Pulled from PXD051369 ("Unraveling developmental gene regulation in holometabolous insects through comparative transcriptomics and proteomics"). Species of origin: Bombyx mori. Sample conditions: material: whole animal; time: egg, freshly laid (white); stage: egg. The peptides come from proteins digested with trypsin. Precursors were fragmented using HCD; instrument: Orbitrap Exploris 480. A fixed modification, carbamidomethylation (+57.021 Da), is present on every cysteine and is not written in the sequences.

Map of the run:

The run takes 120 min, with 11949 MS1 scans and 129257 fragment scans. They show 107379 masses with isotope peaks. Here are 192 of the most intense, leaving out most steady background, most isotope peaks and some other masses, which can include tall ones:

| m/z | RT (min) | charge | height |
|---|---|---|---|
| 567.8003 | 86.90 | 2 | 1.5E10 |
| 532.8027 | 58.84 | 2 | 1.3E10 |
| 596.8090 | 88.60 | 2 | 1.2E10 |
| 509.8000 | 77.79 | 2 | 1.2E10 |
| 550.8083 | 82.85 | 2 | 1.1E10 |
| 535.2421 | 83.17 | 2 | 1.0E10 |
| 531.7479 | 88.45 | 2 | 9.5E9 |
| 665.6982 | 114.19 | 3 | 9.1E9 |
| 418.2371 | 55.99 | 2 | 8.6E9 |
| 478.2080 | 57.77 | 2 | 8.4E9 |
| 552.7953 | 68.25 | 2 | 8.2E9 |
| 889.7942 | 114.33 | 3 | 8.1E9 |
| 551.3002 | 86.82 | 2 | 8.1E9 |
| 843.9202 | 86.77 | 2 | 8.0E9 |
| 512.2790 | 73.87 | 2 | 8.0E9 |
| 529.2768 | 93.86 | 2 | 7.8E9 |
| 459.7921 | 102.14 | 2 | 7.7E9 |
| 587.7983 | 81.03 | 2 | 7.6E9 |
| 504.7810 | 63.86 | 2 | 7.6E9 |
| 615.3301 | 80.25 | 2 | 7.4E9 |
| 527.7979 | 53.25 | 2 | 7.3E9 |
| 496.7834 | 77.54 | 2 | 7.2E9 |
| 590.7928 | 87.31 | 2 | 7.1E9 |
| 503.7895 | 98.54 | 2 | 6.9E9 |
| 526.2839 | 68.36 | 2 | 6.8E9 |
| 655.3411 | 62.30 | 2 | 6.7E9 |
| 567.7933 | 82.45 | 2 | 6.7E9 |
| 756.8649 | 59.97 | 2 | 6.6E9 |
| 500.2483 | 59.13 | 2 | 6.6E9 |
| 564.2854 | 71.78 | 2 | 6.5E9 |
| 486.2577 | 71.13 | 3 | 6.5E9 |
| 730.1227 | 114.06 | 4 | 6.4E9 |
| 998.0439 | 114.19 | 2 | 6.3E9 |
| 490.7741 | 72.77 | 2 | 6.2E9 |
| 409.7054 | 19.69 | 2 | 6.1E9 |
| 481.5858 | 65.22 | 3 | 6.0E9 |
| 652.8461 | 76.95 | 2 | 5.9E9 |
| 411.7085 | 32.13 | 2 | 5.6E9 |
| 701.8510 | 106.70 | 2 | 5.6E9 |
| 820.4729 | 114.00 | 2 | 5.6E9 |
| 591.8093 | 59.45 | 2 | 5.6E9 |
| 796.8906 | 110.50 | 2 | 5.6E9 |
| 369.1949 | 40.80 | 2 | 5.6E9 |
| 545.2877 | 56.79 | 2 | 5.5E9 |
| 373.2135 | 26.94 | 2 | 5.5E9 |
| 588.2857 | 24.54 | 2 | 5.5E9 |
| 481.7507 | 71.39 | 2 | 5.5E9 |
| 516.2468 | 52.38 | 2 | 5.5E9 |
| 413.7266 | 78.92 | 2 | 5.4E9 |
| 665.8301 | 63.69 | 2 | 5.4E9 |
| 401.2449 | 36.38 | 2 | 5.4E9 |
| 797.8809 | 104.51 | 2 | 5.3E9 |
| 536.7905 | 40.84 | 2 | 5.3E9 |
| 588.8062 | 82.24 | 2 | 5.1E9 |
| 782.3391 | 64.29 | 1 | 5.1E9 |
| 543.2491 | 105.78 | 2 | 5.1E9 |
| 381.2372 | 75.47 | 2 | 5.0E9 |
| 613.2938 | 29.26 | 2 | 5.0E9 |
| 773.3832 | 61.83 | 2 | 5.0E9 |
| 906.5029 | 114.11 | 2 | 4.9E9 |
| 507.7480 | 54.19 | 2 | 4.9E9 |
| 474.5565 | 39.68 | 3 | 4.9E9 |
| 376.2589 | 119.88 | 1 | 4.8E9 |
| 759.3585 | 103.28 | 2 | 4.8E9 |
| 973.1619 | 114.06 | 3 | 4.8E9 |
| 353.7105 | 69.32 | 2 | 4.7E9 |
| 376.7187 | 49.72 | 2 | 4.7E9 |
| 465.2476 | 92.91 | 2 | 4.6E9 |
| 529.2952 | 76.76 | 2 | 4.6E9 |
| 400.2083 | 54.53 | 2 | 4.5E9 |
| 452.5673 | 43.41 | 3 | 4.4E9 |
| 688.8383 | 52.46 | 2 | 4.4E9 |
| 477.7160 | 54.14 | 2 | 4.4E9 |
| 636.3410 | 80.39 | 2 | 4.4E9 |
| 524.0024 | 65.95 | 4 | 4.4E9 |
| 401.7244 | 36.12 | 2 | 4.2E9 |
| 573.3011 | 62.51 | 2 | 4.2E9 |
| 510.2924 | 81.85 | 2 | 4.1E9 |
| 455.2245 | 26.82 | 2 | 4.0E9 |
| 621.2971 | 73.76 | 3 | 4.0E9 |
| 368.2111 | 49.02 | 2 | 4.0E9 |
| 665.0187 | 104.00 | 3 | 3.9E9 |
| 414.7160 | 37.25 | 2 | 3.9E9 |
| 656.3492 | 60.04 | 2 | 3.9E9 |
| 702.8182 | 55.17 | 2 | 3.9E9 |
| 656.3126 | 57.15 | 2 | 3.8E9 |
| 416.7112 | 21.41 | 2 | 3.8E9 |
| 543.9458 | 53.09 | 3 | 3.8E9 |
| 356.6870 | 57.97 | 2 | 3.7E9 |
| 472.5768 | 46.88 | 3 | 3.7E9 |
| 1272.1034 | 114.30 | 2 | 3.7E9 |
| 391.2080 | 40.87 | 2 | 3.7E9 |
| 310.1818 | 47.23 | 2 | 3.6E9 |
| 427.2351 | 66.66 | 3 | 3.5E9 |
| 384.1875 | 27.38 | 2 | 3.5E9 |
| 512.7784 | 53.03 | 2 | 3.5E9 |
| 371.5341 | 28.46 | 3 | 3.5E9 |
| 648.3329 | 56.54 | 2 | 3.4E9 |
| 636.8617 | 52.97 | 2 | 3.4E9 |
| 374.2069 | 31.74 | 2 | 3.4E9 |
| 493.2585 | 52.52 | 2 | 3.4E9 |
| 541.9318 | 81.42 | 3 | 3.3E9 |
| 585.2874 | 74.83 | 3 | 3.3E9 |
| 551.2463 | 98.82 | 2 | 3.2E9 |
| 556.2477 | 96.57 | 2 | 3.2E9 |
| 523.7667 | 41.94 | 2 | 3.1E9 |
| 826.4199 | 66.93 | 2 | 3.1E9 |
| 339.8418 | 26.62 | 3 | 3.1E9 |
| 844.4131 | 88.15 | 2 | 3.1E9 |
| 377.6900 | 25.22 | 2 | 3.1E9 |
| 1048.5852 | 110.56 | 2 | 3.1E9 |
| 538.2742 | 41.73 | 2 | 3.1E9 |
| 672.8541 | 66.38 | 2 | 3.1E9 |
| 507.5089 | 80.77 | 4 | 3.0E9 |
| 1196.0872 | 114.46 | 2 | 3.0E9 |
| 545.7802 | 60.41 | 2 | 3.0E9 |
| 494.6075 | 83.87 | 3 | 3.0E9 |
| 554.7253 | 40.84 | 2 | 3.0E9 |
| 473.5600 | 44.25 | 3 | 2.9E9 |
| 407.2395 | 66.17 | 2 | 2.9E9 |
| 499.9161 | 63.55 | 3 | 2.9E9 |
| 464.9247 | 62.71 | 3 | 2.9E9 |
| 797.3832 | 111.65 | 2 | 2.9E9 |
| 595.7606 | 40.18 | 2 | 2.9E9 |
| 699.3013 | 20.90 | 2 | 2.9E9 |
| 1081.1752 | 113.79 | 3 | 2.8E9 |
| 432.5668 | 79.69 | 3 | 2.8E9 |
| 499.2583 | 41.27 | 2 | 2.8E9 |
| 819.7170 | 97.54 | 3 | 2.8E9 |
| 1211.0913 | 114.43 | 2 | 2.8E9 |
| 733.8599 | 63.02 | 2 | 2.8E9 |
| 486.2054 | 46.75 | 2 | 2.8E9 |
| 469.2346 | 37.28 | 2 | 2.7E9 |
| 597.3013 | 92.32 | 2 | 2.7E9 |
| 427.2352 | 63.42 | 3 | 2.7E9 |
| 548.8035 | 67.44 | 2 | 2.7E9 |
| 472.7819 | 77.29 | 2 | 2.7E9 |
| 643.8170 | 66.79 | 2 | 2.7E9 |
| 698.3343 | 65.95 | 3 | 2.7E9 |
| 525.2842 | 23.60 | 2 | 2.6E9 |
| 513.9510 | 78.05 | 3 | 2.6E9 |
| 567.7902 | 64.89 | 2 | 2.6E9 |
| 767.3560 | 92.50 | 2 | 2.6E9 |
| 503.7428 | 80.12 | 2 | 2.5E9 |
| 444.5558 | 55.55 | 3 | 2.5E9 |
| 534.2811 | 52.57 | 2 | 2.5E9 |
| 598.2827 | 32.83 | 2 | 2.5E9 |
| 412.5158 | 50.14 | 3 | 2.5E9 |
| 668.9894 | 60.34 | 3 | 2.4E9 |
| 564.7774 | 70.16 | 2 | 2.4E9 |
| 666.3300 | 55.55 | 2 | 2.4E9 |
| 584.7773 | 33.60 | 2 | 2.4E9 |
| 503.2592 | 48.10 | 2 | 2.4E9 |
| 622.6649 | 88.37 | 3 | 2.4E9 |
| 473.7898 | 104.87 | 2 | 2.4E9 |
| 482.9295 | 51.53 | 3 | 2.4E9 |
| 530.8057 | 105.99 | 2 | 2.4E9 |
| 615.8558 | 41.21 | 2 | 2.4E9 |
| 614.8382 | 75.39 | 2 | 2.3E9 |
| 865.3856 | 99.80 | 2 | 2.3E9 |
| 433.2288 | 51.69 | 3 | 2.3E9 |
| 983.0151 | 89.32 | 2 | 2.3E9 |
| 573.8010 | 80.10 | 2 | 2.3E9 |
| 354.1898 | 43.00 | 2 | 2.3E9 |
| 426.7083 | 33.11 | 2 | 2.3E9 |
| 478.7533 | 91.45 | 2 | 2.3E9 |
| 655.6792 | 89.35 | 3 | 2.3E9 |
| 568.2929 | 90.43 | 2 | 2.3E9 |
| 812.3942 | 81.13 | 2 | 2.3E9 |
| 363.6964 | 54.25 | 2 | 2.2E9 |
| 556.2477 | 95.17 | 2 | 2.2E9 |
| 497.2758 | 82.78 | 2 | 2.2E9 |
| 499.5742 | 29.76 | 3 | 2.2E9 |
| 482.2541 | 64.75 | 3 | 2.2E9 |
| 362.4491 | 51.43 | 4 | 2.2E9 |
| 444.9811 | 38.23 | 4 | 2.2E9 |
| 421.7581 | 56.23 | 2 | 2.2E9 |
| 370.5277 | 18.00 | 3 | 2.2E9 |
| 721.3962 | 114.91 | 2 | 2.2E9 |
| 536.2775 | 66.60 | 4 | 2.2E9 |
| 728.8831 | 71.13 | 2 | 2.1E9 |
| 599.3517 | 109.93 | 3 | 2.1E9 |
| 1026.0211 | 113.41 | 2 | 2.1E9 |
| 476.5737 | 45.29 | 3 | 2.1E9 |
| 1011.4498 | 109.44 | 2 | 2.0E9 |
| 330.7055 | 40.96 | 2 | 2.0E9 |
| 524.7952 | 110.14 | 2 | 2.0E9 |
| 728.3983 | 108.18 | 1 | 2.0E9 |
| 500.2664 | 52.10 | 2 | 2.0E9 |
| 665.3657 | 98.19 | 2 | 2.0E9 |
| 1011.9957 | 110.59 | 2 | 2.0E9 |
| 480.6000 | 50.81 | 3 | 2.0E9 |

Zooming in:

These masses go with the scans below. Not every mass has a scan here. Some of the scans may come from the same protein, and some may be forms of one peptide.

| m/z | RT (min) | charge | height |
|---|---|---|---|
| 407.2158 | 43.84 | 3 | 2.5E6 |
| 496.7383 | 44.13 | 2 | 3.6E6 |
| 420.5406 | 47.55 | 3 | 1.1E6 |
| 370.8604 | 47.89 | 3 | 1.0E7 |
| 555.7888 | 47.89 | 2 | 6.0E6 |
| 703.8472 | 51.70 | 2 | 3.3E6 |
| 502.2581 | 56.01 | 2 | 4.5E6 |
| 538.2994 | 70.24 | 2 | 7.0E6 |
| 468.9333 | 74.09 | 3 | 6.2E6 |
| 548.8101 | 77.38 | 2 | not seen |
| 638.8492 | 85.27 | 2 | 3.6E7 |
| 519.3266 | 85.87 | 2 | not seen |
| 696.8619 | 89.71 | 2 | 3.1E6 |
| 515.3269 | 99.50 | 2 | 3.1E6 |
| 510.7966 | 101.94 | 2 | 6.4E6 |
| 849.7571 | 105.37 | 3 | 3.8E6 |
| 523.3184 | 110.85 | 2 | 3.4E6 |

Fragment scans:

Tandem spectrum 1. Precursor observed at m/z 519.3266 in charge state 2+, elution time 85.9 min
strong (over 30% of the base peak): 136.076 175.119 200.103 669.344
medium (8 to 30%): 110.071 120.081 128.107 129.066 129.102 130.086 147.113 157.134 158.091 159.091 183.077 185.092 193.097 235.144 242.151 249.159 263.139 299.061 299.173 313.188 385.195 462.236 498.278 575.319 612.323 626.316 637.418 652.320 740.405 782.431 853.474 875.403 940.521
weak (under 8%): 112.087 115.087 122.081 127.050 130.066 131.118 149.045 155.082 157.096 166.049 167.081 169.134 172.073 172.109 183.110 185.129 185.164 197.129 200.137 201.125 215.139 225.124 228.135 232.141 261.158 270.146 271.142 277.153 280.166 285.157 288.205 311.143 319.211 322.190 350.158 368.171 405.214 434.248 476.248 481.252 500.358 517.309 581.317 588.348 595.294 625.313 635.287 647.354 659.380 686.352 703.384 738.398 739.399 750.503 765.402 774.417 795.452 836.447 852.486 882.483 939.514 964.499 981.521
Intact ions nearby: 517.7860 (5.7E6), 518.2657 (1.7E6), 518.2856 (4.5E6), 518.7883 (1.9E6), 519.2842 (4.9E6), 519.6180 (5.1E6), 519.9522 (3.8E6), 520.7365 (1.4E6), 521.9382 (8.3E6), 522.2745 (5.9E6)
Suggested sequence: SSLLHVLLR
Reliability: good
Peaks accounted for:
| m/z | ion |
|---|---|
| 175.119 | y1 |
| 110.071 | immonium H |
| 637.418 | y5 |
| 158.091 | y1-NH3 |
| 270.146 | b3-H2O |
| 500.358 | y4 |
| 112.087 | immonium R-NH3 |
| 750.503 | y6 |
| 319.211 | y5++ |
| 288.205 | y2 |

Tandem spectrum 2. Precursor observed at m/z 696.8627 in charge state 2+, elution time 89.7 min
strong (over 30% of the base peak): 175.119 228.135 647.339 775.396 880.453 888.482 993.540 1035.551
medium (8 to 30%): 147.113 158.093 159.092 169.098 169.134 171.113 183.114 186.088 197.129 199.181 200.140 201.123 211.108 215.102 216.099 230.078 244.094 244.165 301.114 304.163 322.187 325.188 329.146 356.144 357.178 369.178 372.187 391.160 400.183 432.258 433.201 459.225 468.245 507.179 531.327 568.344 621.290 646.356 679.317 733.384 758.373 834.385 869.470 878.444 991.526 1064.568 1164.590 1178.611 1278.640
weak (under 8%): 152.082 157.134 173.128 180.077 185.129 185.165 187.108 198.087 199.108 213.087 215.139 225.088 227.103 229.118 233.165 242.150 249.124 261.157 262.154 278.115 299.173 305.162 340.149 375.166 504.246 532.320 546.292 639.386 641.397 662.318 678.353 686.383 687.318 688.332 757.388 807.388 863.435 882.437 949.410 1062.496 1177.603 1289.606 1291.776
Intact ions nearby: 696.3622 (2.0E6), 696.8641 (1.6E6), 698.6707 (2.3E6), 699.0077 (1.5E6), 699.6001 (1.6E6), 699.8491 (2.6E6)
Suggested sequence: VDNAIFSDVGLSR
Reliability: firm
Peaks accounted for:
| m/z | ion |
|---|---|
| 880.453 | y8 |
| 175.119 | y1 |
| 993.540 | y9 |
| 733.384 | y7 |
| 400.183 | b4 |
| 531.327 | y5 |
| 329.146 | b3 |
| 301.114 | internal-DNA |
| 158.093 | y1-NH3 |
| 1064.568 | y10 |
| 432.258 | y4 |
| 215.102 | b2 |
| 646.356 | y6 |
| 372.187 | a4 |
| 1178.611 | y11 |
| 262.154 | y2 |
| 187.108 | a2 |
| 299.173 | internal-NAI |
| 863.435 | y8-NH3 |
Probable co-eluting peptide: INEFLQTIEER [z=2] - b2 228.135, y2 304.163, b3 357.178, b4 504.246, y4 546.292, y5 647.339, y6 775.396, y7 888.482, y8 1035.551, y9 1164.590, y10 1278.640

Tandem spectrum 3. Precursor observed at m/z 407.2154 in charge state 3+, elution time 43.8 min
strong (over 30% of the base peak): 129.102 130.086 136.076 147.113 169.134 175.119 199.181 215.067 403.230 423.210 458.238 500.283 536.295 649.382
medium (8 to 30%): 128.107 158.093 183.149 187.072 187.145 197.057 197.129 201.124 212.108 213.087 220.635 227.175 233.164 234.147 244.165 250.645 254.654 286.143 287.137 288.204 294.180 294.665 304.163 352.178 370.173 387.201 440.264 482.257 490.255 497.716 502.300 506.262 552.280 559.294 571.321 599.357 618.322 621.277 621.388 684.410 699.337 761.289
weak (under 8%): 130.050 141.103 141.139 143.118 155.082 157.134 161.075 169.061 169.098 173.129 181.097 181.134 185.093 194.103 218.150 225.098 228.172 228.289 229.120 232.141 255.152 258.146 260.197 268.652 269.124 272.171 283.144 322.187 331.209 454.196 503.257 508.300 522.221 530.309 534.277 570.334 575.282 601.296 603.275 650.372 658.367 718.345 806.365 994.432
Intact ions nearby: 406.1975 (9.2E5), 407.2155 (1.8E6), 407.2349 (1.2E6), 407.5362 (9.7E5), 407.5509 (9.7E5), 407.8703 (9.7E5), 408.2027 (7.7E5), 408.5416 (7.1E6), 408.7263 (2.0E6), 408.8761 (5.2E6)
Suggested sequence: VKYDDPVVER
Reliability: firm
Peaks accounted for:
| m/z | ion |
|---|---|
| 175.119 | y1 |
| 403.230 | y3 |
| 136.076 | immonium Y |
| 304.163 | y2 |
| 506.262 | b4 |
| 502.300 | y4 |
| 599.357 | y5 |
| 158.093 | y1-NH3 |
| 287.137 | y2-NH3 |
| 552.280 | y9-NH3++ |
| 228.172 | b2 |
| 522.221 | internal-KYDD |
| 718.345 | b6 |
| 603.275 | b5-H2O |

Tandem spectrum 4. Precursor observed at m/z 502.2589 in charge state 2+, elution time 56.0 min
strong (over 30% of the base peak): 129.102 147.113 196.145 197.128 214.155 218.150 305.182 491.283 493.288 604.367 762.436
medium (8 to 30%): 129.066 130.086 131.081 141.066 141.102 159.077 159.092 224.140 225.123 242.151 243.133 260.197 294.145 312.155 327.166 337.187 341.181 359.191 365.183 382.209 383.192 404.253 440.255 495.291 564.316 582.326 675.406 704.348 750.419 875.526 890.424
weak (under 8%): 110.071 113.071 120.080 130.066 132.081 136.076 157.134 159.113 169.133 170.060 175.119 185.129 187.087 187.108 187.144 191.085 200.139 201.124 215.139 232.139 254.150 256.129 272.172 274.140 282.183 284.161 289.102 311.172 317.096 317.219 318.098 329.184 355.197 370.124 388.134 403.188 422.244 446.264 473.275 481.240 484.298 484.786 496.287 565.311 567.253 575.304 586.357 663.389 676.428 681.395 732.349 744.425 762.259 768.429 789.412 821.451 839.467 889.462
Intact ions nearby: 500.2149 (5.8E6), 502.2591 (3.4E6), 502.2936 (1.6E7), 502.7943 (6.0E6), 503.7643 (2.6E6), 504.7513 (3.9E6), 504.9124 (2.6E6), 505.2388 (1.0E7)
Suggested sequence: LWEEEVAK
Reliability: good
Peaks accounted for:
| m/z | ion |
|---|---|
| 147.113 | y1 |
| 129.102 | y1-H2O |
| 218.150 | y2 |
| 130.086 | y1-NH3 |
| 704.348 | y6 |
| 890.424 | y7 |
| 159.092 | immonium W |
| 200.139 | y2-H2O |
| 201.124 | y2-NH3 |
| 575.304 | y5 |
| 317.219 | y3 |
| 446.264 | y4 |
Probable co-eluting peptide: QLSALSVSAK [z=2] - b2 242.151, y3 305.182, b3 329.184, y4 404.253, y5 491.283, y6 604.367, y7 675.406, y8 762.436, y9 875.526

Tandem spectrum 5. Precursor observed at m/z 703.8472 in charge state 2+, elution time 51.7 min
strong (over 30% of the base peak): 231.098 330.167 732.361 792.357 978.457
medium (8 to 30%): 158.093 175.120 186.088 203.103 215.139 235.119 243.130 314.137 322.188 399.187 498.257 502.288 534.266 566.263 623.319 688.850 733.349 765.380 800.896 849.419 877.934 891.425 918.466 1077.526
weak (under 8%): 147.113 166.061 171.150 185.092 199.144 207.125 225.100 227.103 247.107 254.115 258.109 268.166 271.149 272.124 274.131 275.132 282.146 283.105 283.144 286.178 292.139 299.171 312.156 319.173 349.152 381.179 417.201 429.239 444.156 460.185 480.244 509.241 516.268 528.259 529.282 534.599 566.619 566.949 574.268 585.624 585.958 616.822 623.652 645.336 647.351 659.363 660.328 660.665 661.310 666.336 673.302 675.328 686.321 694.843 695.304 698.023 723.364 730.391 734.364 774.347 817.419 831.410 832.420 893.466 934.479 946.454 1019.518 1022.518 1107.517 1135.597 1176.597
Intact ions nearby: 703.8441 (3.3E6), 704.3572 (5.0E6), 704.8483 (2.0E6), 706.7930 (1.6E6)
Suggested sequence: TEVVSVPEGCTTK
Reliability: firm
Peaks accounted for:
| m/z | ion |
|---|---|
| 792.357 | y7 |
| 231.098 | b2 |
| 330.167 | b3 |
| 978.457 | y9 |
| 203.103 | a2 |
| 1077.526 | y10 |
| 566.263 | y5 |
| 891.425 | y8 |
| 498.257 | b5-H2O |
| 171.150 | internal-VV-CO |
| 147.113 | y1 |
| 268.166 | internal-VVS-H2O |
| 1176.597 | y11 |
| 695.304 | y6 |
| 774.347 | y7-H2O |
| 444.156 | internal-PEGC |
| 199.144 | internal-VV |
| 286.178 | internal-VVS |
| 429.239 | b4 |
| 694.843 | p-H2O++ |
| 516.268 | b5 |
| 312.156 | b3-H2O |
| 227.103 | internal-PE |
| 509.241 | y4 |
Probable co-eluting peptide: TSSLTTSAGEAGLGR [z=2] - y1 175.120, y8 730.391, y9 817.419, y10 918.466, y11 1019.518

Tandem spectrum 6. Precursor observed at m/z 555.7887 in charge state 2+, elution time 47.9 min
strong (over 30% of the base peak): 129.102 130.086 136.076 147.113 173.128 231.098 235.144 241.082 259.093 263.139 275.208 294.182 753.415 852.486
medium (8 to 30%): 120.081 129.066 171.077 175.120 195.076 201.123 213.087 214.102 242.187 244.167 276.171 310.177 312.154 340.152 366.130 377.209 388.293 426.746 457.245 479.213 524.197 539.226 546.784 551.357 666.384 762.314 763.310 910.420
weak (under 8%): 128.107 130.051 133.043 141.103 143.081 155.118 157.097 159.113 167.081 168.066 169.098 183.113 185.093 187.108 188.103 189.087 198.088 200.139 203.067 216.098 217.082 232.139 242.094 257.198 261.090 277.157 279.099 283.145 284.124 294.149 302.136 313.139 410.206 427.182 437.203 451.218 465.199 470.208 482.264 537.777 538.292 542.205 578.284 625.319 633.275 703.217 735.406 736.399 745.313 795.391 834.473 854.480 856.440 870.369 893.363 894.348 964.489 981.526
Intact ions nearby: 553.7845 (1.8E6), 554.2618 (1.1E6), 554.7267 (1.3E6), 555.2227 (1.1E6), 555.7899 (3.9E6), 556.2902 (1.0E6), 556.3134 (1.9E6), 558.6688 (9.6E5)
Suggested sequence: EEVSDYLKK
Reliability: firm
Peaks accounted for:
| m/z | ion |
|---|---|
| 753.415 | y6 |
| 129.102 | y1-H2O |
| 147.113 | y1 |
| 136.076 | immonium Y |
| 231.098 | a2 |
| 852.486 | y7 |
| 259.093 | b2 |
| 275.208 | y2 |
| 130.086 | y1-NH3 |
| 241.082 | b2-H2O |
| 366.130 | internal-SDY |
| 551.357 | y4 |
| 666.384 | y5 |
| 546.784 | p-H2O++ |
| 340.152 | b3-H2O |
| 242.187 | internal-LK |
| 388.293 | y3 |
| 479.213 | internal-SDYL |
| 426.746 | y7++ |
| 377.209 | y6++ |
| 257.198 | y2-H2O |
| 302.136 | internal-VSD |
| 159.113 | internal-VS-CO |
| 187.108 | internal-VS |
| 542.205 | b5-H2O |
| 465.199 | internal-VSDY |
| 981.526 | y8 |
| 482.264 | y8-H2O++ |
| 427.182 | b4-H2O |
| 735.406 | y6-H2O |
| 279.099 | internal-DY |
| 203.067 | internal-SD |
| 277.157 | internal-YL |
| 834.473 | y7-H2O |
| 284.124 | internal-VSD-H2O |
| 169.098 | internal-VS-H2O |

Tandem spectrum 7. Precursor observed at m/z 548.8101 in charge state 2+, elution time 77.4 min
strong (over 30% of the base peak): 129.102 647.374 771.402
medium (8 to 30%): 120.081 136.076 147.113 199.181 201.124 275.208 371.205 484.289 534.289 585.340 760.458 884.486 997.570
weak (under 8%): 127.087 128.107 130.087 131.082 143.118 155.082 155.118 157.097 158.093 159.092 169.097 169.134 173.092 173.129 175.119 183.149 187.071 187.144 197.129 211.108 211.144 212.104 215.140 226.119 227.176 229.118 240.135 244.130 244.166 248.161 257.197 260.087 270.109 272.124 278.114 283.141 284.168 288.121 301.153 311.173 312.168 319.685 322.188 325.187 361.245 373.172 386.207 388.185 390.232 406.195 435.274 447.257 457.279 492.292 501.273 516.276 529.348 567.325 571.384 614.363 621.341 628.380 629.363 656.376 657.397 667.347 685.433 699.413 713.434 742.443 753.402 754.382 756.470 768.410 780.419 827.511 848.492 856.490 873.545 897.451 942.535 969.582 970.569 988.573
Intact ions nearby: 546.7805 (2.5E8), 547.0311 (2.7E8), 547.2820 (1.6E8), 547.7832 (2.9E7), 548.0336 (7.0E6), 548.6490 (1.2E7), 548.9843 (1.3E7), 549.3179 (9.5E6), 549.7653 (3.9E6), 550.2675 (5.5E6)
Suggested sequence: GPDAVQQLLR
Reliability: good
Peaks accounted for:
| m/z | ion |
|---|---|
| 175.119 | y1 |
| 657.397 | y5 |
| 942.535 | y8 |
| 270.109 | b3 |
| 127.087 | a2 |
| 756.470 | y6 |
| 827.511 | y7 |
| 529.348 | y4 |
| 155.082 | b2 |
| 158.093 | y1-NH3 |
Probable co-eluting peptide: RVDITADIILSGDKK [z=3] - y1 147.113, y2 275.208, b3 371.205, y3 390.232, y4 447.257, b4 484.289, y5 534.289, b5 585.340, y6 647.374, b6 656.376, y7 760.458, b7 771.402, y8 873.545, b8 884.486, y9 988.573, b9 997.570

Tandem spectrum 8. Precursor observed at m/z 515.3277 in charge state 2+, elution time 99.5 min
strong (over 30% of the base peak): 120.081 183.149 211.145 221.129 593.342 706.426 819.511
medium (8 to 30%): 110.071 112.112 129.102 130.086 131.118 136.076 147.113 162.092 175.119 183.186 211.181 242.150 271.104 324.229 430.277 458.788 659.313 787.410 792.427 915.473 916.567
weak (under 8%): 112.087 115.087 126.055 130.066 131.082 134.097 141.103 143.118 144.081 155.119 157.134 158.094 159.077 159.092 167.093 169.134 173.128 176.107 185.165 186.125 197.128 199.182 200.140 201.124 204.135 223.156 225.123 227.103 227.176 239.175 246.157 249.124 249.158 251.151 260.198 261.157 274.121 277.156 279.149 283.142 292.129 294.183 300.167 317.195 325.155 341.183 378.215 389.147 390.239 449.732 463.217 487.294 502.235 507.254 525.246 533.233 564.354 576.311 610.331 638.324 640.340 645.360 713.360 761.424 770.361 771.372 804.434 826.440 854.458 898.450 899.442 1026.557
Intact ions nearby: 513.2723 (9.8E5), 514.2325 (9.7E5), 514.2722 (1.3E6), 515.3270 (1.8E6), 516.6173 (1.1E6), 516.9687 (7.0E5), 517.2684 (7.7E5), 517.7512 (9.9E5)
Suggested sequence: IPILYLAAR
Reliability: firm
Peaks accounted for:
| m/z | ion |
|---|---|
| 706.426 | y6 |
| 183.149 | a2 |
| 211.145 | b2 |
| 819.511 | y7 |
| 593.342 | y5 |
| 916.567 | y8 |
| 136.076 | immonium Y |
| 175.119 | y1 |
| 324.229 | b3 |
| 430.277 | y4 |
| 458.788 | y8++ |
| 317.195 | y3 |
| 487.294 | internal-PILY |
| 199.182 | internal-IL-CO |
| 576.311 | y5-NH3 |
| 158.094 | y1-NH3 |
| 227.176 | internal-IL |
| 277.156 | internal-LY |
| 300.167 | y3-NH3 |
| 112.087 | immonium R-NH3 |
| 390.239 | internal-ILY |
| 249.158 | internal-LY-CO |
| 246.157 | y2 |

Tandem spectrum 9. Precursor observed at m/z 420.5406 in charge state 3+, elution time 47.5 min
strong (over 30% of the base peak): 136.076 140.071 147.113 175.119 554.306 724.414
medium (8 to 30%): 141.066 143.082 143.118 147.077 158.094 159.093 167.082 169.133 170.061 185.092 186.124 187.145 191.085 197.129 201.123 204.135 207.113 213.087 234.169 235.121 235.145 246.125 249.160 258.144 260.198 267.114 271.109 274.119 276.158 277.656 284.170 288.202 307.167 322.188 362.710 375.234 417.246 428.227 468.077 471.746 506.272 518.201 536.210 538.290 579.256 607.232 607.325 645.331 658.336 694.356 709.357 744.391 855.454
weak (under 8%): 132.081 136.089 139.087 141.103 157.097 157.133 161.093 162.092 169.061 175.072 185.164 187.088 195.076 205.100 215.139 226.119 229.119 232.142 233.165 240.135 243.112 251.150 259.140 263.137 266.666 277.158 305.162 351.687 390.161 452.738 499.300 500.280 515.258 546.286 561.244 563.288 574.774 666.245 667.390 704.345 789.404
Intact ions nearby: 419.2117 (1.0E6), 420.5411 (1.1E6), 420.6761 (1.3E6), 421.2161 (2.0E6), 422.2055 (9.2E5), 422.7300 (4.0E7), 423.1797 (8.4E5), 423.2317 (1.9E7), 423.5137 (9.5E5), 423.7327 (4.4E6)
Suggested sequence: ETSSMGLHELR
Reliability: firm
Peaks accounted for:
| m/z | ion |
|---|---|
| 175.119 | y1 |
| 724.414 | y6 |
| 554.306 | y4 |
| 277.656 | y4++ |
| 288.202 | y2 |
| 428.227 | y7++ |
| 158.094 | y1-NH3 |
| 417.246 | y3 |
| 362.710 | y6++ |
| 213.087 | b2-H2O |
| 536.210 | b5 |
| 855.454 | y7 |
| 471.746 | y8++ |
| 667.390 | y5 |
| 515.258 | y9++ |

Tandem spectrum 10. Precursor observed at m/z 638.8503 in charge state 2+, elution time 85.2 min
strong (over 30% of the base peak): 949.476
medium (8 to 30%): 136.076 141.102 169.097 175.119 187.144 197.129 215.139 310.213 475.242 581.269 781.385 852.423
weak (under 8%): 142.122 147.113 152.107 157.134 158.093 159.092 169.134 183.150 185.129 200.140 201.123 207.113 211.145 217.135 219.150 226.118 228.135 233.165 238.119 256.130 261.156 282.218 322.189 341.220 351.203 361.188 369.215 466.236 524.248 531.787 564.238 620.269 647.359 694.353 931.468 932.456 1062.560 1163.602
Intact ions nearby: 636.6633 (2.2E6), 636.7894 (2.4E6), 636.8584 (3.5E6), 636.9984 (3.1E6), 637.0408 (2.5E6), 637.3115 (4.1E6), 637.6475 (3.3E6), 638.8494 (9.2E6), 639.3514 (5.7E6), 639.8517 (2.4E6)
Suggested sequence: LTIPASLGYGER
Reliability: firm
Peaks accounted for:
| m/z | ion |
|---|---|
| 949.476 | y9 |
| 781.385 | y7 |
| 197.129 | b2-H2O |
| 852.423 | y8 |
| 215.139 | b2 |
| 475.242 | y9++ |
| 581.269 | y5 |
| 141.102 | internal-PA-CO |
| 169.097 | internal-PA |
| 187.144 | a2 |
| 175.119 | y1 |
| 310.213 | b3-H2O |
| 136.076 | immonium Y |
| 694.353 | y6 |
| 256.130 | internal-PAS |
| 1062.560 | y10 |
| 932.456 | y9-NH3 |
| 466.236 | y9-H2O++ |
| 183.150 | internal-IP-CO |
| 524.248 | y4 |
| 931.468 | y9-H2O |
| 238.119 | internal-PAS-H2O |
| 211.145 | internal-IP |
| 1163.602 | y11 |
| 201.123 | internal-SL |
| 369.215 | internal-IPAS |
| 158.093 | y1-NH3 |
| 531.787 | y10++ |
| 564.238 | y5-NH3 |

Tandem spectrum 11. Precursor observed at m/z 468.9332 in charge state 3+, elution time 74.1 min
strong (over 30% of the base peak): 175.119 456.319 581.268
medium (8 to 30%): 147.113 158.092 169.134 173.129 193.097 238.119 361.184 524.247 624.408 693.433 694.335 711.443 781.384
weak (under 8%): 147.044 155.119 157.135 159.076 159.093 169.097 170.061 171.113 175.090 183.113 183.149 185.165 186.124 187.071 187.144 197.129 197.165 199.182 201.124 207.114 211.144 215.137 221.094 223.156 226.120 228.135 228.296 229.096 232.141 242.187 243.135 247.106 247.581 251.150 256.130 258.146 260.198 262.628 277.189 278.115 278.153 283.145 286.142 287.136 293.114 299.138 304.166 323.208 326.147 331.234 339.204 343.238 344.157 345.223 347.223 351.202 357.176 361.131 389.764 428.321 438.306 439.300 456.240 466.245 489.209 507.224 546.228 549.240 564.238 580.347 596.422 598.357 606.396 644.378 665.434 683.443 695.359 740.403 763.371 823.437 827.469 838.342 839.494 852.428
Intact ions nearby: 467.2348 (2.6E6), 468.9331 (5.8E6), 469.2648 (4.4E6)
Relative to scan 10, this peptide measures about 128.09 Da heavier. Recurring here: that scan's y1, y4, y5, y7 and y8. Shifted by that mass: scan 10's b2 to 343.238 (b3 here).
Suggested sequence: KLTIPASLGYGER
Reliability: firm
Peaks accounted for:
| m/z | ion |
|---|---|
| 581.268 | y5 |
| 456.319 | b4 |
| 175.119 | y1 |
| 361.184 | y3 |
| 524.247 | y4 |
| 693.433 | b7-H2O |
| 711.443 | b7 |
| 781.384 | y7 |
| 193.097 | internal-GY-CO |
| 173.129 | internal-SL-CO |
| 238.119 | internal-PAS-H2O |
| 624.408 | b6 |
| 158.092 | y1-NH3 |
| 256.130 | internal-PAS |
| 344.157 | y3-NH3 |
| 169.097 | internal-PA |
| 428.321 | a4 |
| 197.129 | internal-LT-H2O |
| 438.306 | b4-H2O |
| 564.238 | y5-NH3 |
| 215.137 | internal-LT |
| 187.071 | internal-GE |
| 187.144 | internal-LT-CO |
| 852.428 | y8 |
| 221.094 | internal-GY |
| 262.628 | y4++ |
| 201.124 | internal-SL |
| 183.149 | internal-IP-CO |
| 171.113 | internal-LG |
| 159.076 | internal-AS |
| 242.187 | b2 |
| 258.146 | internal-SLG |
| 277.189 | b5++ |
| 683.443 | a7 |
| 278.115 | internal-GYG |
| 507.224 | y4-NH3 |
| 287.136 | y2-NH3 |
| 343.238 | b3 |
| 763.371 | y7-H2O |
| 304.166 | y2 |
| 606.396 | b6-H2O |
| 211.144 | internal-IP |
| 183.113 | internal-SL-H2O |

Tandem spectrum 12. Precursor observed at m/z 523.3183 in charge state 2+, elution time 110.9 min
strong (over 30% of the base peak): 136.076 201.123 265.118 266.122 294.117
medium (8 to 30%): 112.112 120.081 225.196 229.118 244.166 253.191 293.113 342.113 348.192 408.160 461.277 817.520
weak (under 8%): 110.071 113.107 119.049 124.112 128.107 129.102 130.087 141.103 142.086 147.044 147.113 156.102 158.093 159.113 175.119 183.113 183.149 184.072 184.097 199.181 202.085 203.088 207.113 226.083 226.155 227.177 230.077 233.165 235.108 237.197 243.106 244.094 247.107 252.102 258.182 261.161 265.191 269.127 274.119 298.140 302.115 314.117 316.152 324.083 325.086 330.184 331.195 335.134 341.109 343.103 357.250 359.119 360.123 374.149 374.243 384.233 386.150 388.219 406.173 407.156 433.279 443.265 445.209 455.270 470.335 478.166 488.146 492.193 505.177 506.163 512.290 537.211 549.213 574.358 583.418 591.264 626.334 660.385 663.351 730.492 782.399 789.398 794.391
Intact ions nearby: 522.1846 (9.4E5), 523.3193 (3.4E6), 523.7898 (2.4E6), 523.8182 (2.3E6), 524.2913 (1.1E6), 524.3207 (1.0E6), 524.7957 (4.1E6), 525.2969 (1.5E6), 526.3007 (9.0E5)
Suggested sequence: DLSFIILPK
Reliability: firm
Peaks accounted for:
| m/z | ion |
|---|---|
| 201.123 | a2 |
| 244.166 | y2 |
| 120.081 | immonium F |
| 348.192 | internal-LSF |
| 229.118 | b2 |
| 461.277 | internal-LSFI |
| 817.520 | y7 |
| 357.250 | y3 |
| 129.102 | y1-H2O |
| 147.113 | y1 |
| 583.418 | y5 |
| 298.140 | b3-H2O |
| 470.335 | y4 |
| 730.492 | y6 |
| 226.155 | y2-H2O |
| 130.087 | y1-NH3 |
| 374.243 | internal-FII |
| 316.152 | b3 |
| 330.184 | internal-LSF-H2O |
| 445.209 | b4-H2O |

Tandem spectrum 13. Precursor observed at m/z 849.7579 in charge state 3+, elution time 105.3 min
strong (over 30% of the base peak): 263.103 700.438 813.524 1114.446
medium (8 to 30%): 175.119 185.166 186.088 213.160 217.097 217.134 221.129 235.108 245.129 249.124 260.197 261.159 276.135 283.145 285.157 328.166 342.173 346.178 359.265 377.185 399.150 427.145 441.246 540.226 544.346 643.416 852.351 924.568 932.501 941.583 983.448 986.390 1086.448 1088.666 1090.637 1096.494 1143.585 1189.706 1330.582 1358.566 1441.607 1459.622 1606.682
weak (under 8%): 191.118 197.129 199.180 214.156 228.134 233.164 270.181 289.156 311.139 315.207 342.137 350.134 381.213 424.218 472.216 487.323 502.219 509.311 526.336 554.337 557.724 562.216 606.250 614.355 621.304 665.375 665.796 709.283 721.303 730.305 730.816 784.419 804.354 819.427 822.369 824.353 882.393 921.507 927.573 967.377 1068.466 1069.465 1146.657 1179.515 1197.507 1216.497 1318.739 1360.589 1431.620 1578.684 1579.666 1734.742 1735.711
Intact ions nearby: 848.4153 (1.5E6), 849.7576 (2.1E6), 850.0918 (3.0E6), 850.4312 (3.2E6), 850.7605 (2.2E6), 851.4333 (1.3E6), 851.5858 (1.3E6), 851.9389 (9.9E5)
Suggested sequence: FDSSYDRDQPFTFQIGVGQVIK
Reliability: firm
Peaks accounted for:
| m/z | ion |
|---|---|
| 700.438 | y7 |
| 1114.446 | b9 |
| 813.524 | y8 |
| 263.103 | b2 |
| 544.346 | y5 |
| 217.134 | internal-PF-CO |
| 235.108 | a2 |
| 1088.666 | y10 |
| 328.166 | internal-PFT-H2O |
| 941.583 | y9 |
| 1189.706 | y11 |
| 260.197 | y2 |
| 221.129 | internal-FT-CO |
| 276.135 | internal-FQ |
| 285.157 | internal-VGQ |
| 245.129 | internal-PF |
| 986.390 | b8 |
| 924.568 | y9-NH3 |
| 1358.566 | b11 |
| 1086.448 | a9 |
| 346.178 | internal-PFT |
| 643.416 | y6 |
| 1459.622 | b12 |
| 359.265 | y3 |
| 249.124 | internal-FT |
| 186.088 | internal-GQ |
| 185.166 | internal-VI-CO |
| 213.160 | internal-VI |
| 1441.607 | b12-H2O |
| 377.185 | internal-TFQ |
| 1606.682 | b13 |
| 730.305 | b12++ |
| 621.304 | internal-PFTFQ |
| 270.181 | internal-IGV |
| 350.134 | b3 |
| 606.250 | b10++ |
| 721.303 | b12-H2O++ |
| 557.724 | b9++ |
| 1431.620 | a12 |
| 1318.739 | y12-H2O |
| 228.134 | internal-QV |
| 1734.742 | b14 |
| 1578.684 | a13 |
| 487.323 | y4 |

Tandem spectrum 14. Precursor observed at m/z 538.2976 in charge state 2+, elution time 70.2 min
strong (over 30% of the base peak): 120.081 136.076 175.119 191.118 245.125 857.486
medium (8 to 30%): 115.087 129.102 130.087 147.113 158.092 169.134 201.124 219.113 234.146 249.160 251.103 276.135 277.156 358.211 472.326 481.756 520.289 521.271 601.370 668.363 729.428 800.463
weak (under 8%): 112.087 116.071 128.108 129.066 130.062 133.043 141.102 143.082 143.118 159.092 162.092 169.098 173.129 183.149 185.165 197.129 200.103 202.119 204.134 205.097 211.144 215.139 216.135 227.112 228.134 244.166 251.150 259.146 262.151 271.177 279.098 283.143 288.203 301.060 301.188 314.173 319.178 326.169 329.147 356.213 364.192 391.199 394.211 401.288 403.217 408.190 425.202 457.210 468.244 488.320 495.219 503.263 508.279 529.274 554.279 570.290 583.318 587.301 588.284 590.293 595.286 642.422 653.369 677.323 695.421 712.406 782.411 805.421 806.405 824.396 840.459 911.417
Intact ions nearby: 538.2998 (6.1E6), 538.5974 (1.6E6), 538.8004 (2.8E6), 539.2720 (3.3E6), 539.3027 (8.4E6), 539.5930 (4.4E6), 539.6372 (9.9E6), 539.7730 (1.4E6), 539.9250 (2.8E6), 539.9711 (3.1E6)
Suggested sequence: AFGAQEALIR
Reliability: firm
Peaks accounted for:
| m/z | ion |
|---|---|
| 120.081 | immonium F |
| 857.486 | y8 |
| 191.118 | a2 |
| 175.119 | y1 |
| 729.428 | y6 |
| 601.370 | y5 |
| 276.135 | b3 |
| 472.326 | y4 |
| 219.113 | b2 |
| 800.463 | y7 |
| 158.092 | y1-NH3 |
| 712.406 | y6-NH3 |
| 288.203 | y2 |
| 205.097 | internal-FG |
| 129.066 | internal-GA |
| 401.288 | y3 |
| 112.087 | immonium R-NH3 |
| 840.459 | y8-NH3 |
| 356.213 | y6-H2O++ |
| 301.188 | y5++ |
| 200.103 | internal-AQ |
| 271.177 | y2-NH3 |
| 329.147 | internal-AQE |
| 314.173 | internal-EAL |

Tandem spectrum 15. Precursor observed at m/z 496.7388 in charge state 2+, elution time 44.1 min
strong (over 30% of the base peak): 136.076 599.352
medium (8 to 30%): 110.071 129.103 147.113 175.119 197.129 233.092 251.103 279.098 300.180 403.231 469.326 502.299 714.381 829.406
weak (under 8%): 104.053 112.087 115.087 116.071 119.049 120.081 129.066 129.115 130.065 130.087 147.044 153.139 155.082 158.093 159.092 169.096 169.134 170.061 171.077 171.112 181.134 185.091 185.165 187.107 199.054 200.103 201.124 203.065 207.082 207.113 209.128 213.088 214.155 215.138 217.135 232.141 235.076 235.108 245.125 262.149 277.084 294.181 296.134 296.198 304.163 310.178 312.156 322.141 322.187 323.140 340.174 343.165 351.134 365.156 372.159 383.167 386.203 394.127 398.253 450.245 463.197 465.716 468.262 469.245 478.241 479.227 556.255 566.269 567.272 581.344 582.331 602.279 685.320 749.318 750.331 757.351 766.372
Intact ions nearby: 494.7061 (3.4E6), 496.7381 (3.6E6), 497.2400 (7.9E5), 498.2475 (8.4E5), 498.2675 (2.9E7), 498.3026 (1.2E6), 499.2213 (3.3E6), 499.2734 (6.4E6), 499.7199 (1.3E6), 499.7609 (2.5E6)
Compared with scan 3, this peptide measures about 227.16 Da lighter. Recurring here: scan 3's y1, y2, y3, y4 and y5. Moved by the same mass: that scan's b4 to 279.098 (b2 here).
Suggested sequence: YDDPVVER
Reliability: firm
Peaks accounted for:
| m/z | ion |
|---|---|
| 136.076 | immonium Y |
| 599.352 | y5 |
| 175.119 | y1 |
| 829.406 | y7 |
| 714.381 | y6 |
| 251.103 | a2 |
| 403.231 | y3 |
| 279.098 | b2 |
| 502.299 | y4 |
| 300.180 | y5++ |
| 197.129 | internal-PV |
| 169.134 | internal-PV-CO |
| 394.127 | b3 |
| 304.163 | y2 |
| 158.093 | y1-NH3 |
| 185.091 | internal-DP-CO |
| 386.203 | y3-NH3 |
| 112.087 | immonium R-NH3 |
| 582.331 | y5-NH3 |
| 213.088 | internal-DP |
| 296.198 | internal-PVV |
| 312.156 | internal-DPV |
| 581.344 | y5-H2O |
| 129.115 | immonium R |

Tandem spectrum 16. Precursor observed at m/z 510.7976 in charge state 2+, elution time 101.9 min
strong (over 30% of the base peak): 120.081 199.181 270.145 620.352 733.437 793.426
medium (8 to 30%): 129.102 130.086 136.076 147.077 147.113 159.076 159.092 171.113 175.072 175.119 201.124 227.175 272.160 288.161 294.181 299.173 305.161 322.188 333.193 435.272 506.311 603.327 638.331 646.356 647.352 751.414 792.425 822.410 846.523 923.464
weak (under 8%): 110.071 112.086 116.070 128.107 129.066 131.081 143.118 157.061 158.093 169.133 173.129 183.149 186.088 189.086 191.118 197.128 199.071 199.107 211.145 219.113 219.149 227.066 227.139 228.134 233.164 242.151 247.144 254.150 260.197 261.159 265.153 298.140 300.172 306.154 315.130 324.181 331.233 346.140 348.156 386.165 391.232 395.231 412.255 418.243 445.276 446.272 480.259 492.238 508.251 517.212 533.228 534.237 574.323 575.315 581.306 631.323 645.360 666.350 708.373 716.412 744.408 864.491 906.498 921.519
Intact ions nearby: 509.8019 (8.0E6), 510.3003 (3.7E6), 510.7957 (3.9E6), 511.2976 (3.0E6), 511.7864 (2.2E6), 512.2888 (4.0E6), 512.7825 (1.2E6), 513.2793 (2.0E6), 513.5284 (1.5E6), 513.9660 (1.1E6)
Suggested sequence: SSLINALFR
Reliability: firm
Peaks accounted for:
| m/z | ion |
|---|---|
| 620.352 | y5 |
| 733.437 | y6 |
| 120.081 | immonium F |
| 270.145 | b3-H2O |
| 175.119 | y1 |
| 846.523 | y7 |
| 506.311 | y4 |
| 147.077 | a2 |
| 175.072 | b2 |
| 322.188 | y2 |
| 299.173 | internal-INA |
| 201.124 | internal-SL |
| 603.327 | y5-NH3 |
| 305.161 | y2-NH3 |
| 435.272 | y3 |
| 173.129 | internal-SL-CO |
| 158.093 | y1-NH3 |
| 186.088 | internal-NA |
| 157.061 | b2-H2O |
| 261.159 | internal-LF |
| 228.134 | internal-IN |
| 716.412 | y6-NH3 |
| 233.164 | internal-LF-CO |
| 412.255 | internal-LINA |
| 418.243 | y3-NH3 |
| 112.086 | immonium R-NH3 |
Probable co-eluting peptide: LIFAENAIK [z=2] - y1 147.113, b2 227.175, y2 260.197, y3 331.233, y4 445.276, b5 574.323, y6 645.360, y7 792.425

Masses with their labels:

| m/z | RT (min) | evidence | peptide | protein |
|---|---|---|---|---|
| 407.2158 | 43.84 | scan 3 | VKYDDPVVER | Microsomal glutathione S-transferase 1 (A0A8R2QXT0) |
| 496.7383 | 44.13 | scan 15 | YDDPVVER | Microsomal glutathione S-transferase 1 (A0A8R2QXT0) |
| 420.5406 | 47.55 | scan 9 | ETSSMGLHELR | Multidrug resistance-associated protein lethal(2)03659 (A0A8R2M0Z3) |
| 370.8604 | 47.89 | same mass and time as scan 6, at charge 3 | EEVSDYLKK | peptidylprolyl isomerase (A0A8R2MB84) |
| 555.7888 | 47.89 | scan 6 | EEVSDYLKK | peptidylprolyl isomerase (A0A8R2MB84) |
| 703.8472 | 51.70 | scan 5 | TEVVSVPEGCTTK | peptidylprolyl isomerase (A0A8R2MB84) |
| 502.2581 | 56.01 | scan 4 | LWEEEVAK | Multidrug resistance-associated protein lethal(2)03659 (A0A8R2M0Z3) |
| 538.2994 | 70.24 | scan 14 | AFGAQEALIR | Multidrug resistance-associated protein lethal(2)03659 (A0A8R2M0Z3) |
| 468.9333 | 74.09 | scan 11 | KLTIPASLGYGER | peptidylprolyl isomerase (A0A8R2MB84) |
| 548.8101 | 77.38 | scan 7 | GPDAVQQLLR | Bromodomain adjacent to zinc finger domain protein 1A (A0A8R2R4E3) |
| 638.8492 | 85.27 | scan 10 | LTIPASLGYGER | peptidylprolyl isomerase (A0A8R2MB84) |
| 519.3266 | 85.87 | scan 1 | SSLLHVLLR | Multidrug resistance-associated protein lethal(2)03659 (A0A8R2M0Z3) |
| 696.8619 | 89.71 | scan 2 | VDNAIFSDVGLSR | Multidrug resistance-associated protein lethal(2)03659 (A0A8R2M0Z3) |
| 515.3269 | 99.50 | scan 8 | IPILYLAAR | Bromodomain adjacent to zinc finger domain protein 1A (A0A8R2R4E3) |
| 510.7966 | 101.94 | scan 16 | SSLINALFR | Multidrug resistance-associated protein lethal(2)03659 (A0A8R2M0Z3) |
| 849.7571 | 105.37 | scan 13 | FDSSYDRDQPFTFQIGVGQVIK | peptidylprolyl isomerase (A0A8R2MB84) |
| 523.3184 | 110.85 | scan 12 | DLSFIILPK | Multidrug resistance-associated protein lethal(2)03659 (A0A8R2M0Z3) |

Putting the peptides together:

- Scans 1, 2, 4, 9, 12, 14 and 16: 7 peptides of Multidrug resistance-associated protein lethal(2)03659 (A0A8R2M0Z3). These scans cover residues 64-71, 557-565, 877-889, 1044-1053, 1190-1198, 1212-1220 and 1234-1244 of its 1432 residues.
- Scans 3 and 15: 2 peptides of Microsomal glutathione S-transferase 1 (A0A8R2QXT0). These scans cover residues 56-65 of its 151 residues.
- Scans 5, 6, 10, 11 and 13: 5 peptides of peptidylprolyl isomerase (A0A8R2MB84). These scans cover residues 28-40, 61-82, 98-110 and 177-185 of its 238 residues.
- Scans 7 and 8: 2 peptides of Bromodomain adjacent to zinc finger domain protein 1A (A0A8R2R4E3). These scans cover residues 87-95 and 1323-1332 of its 1464 residues.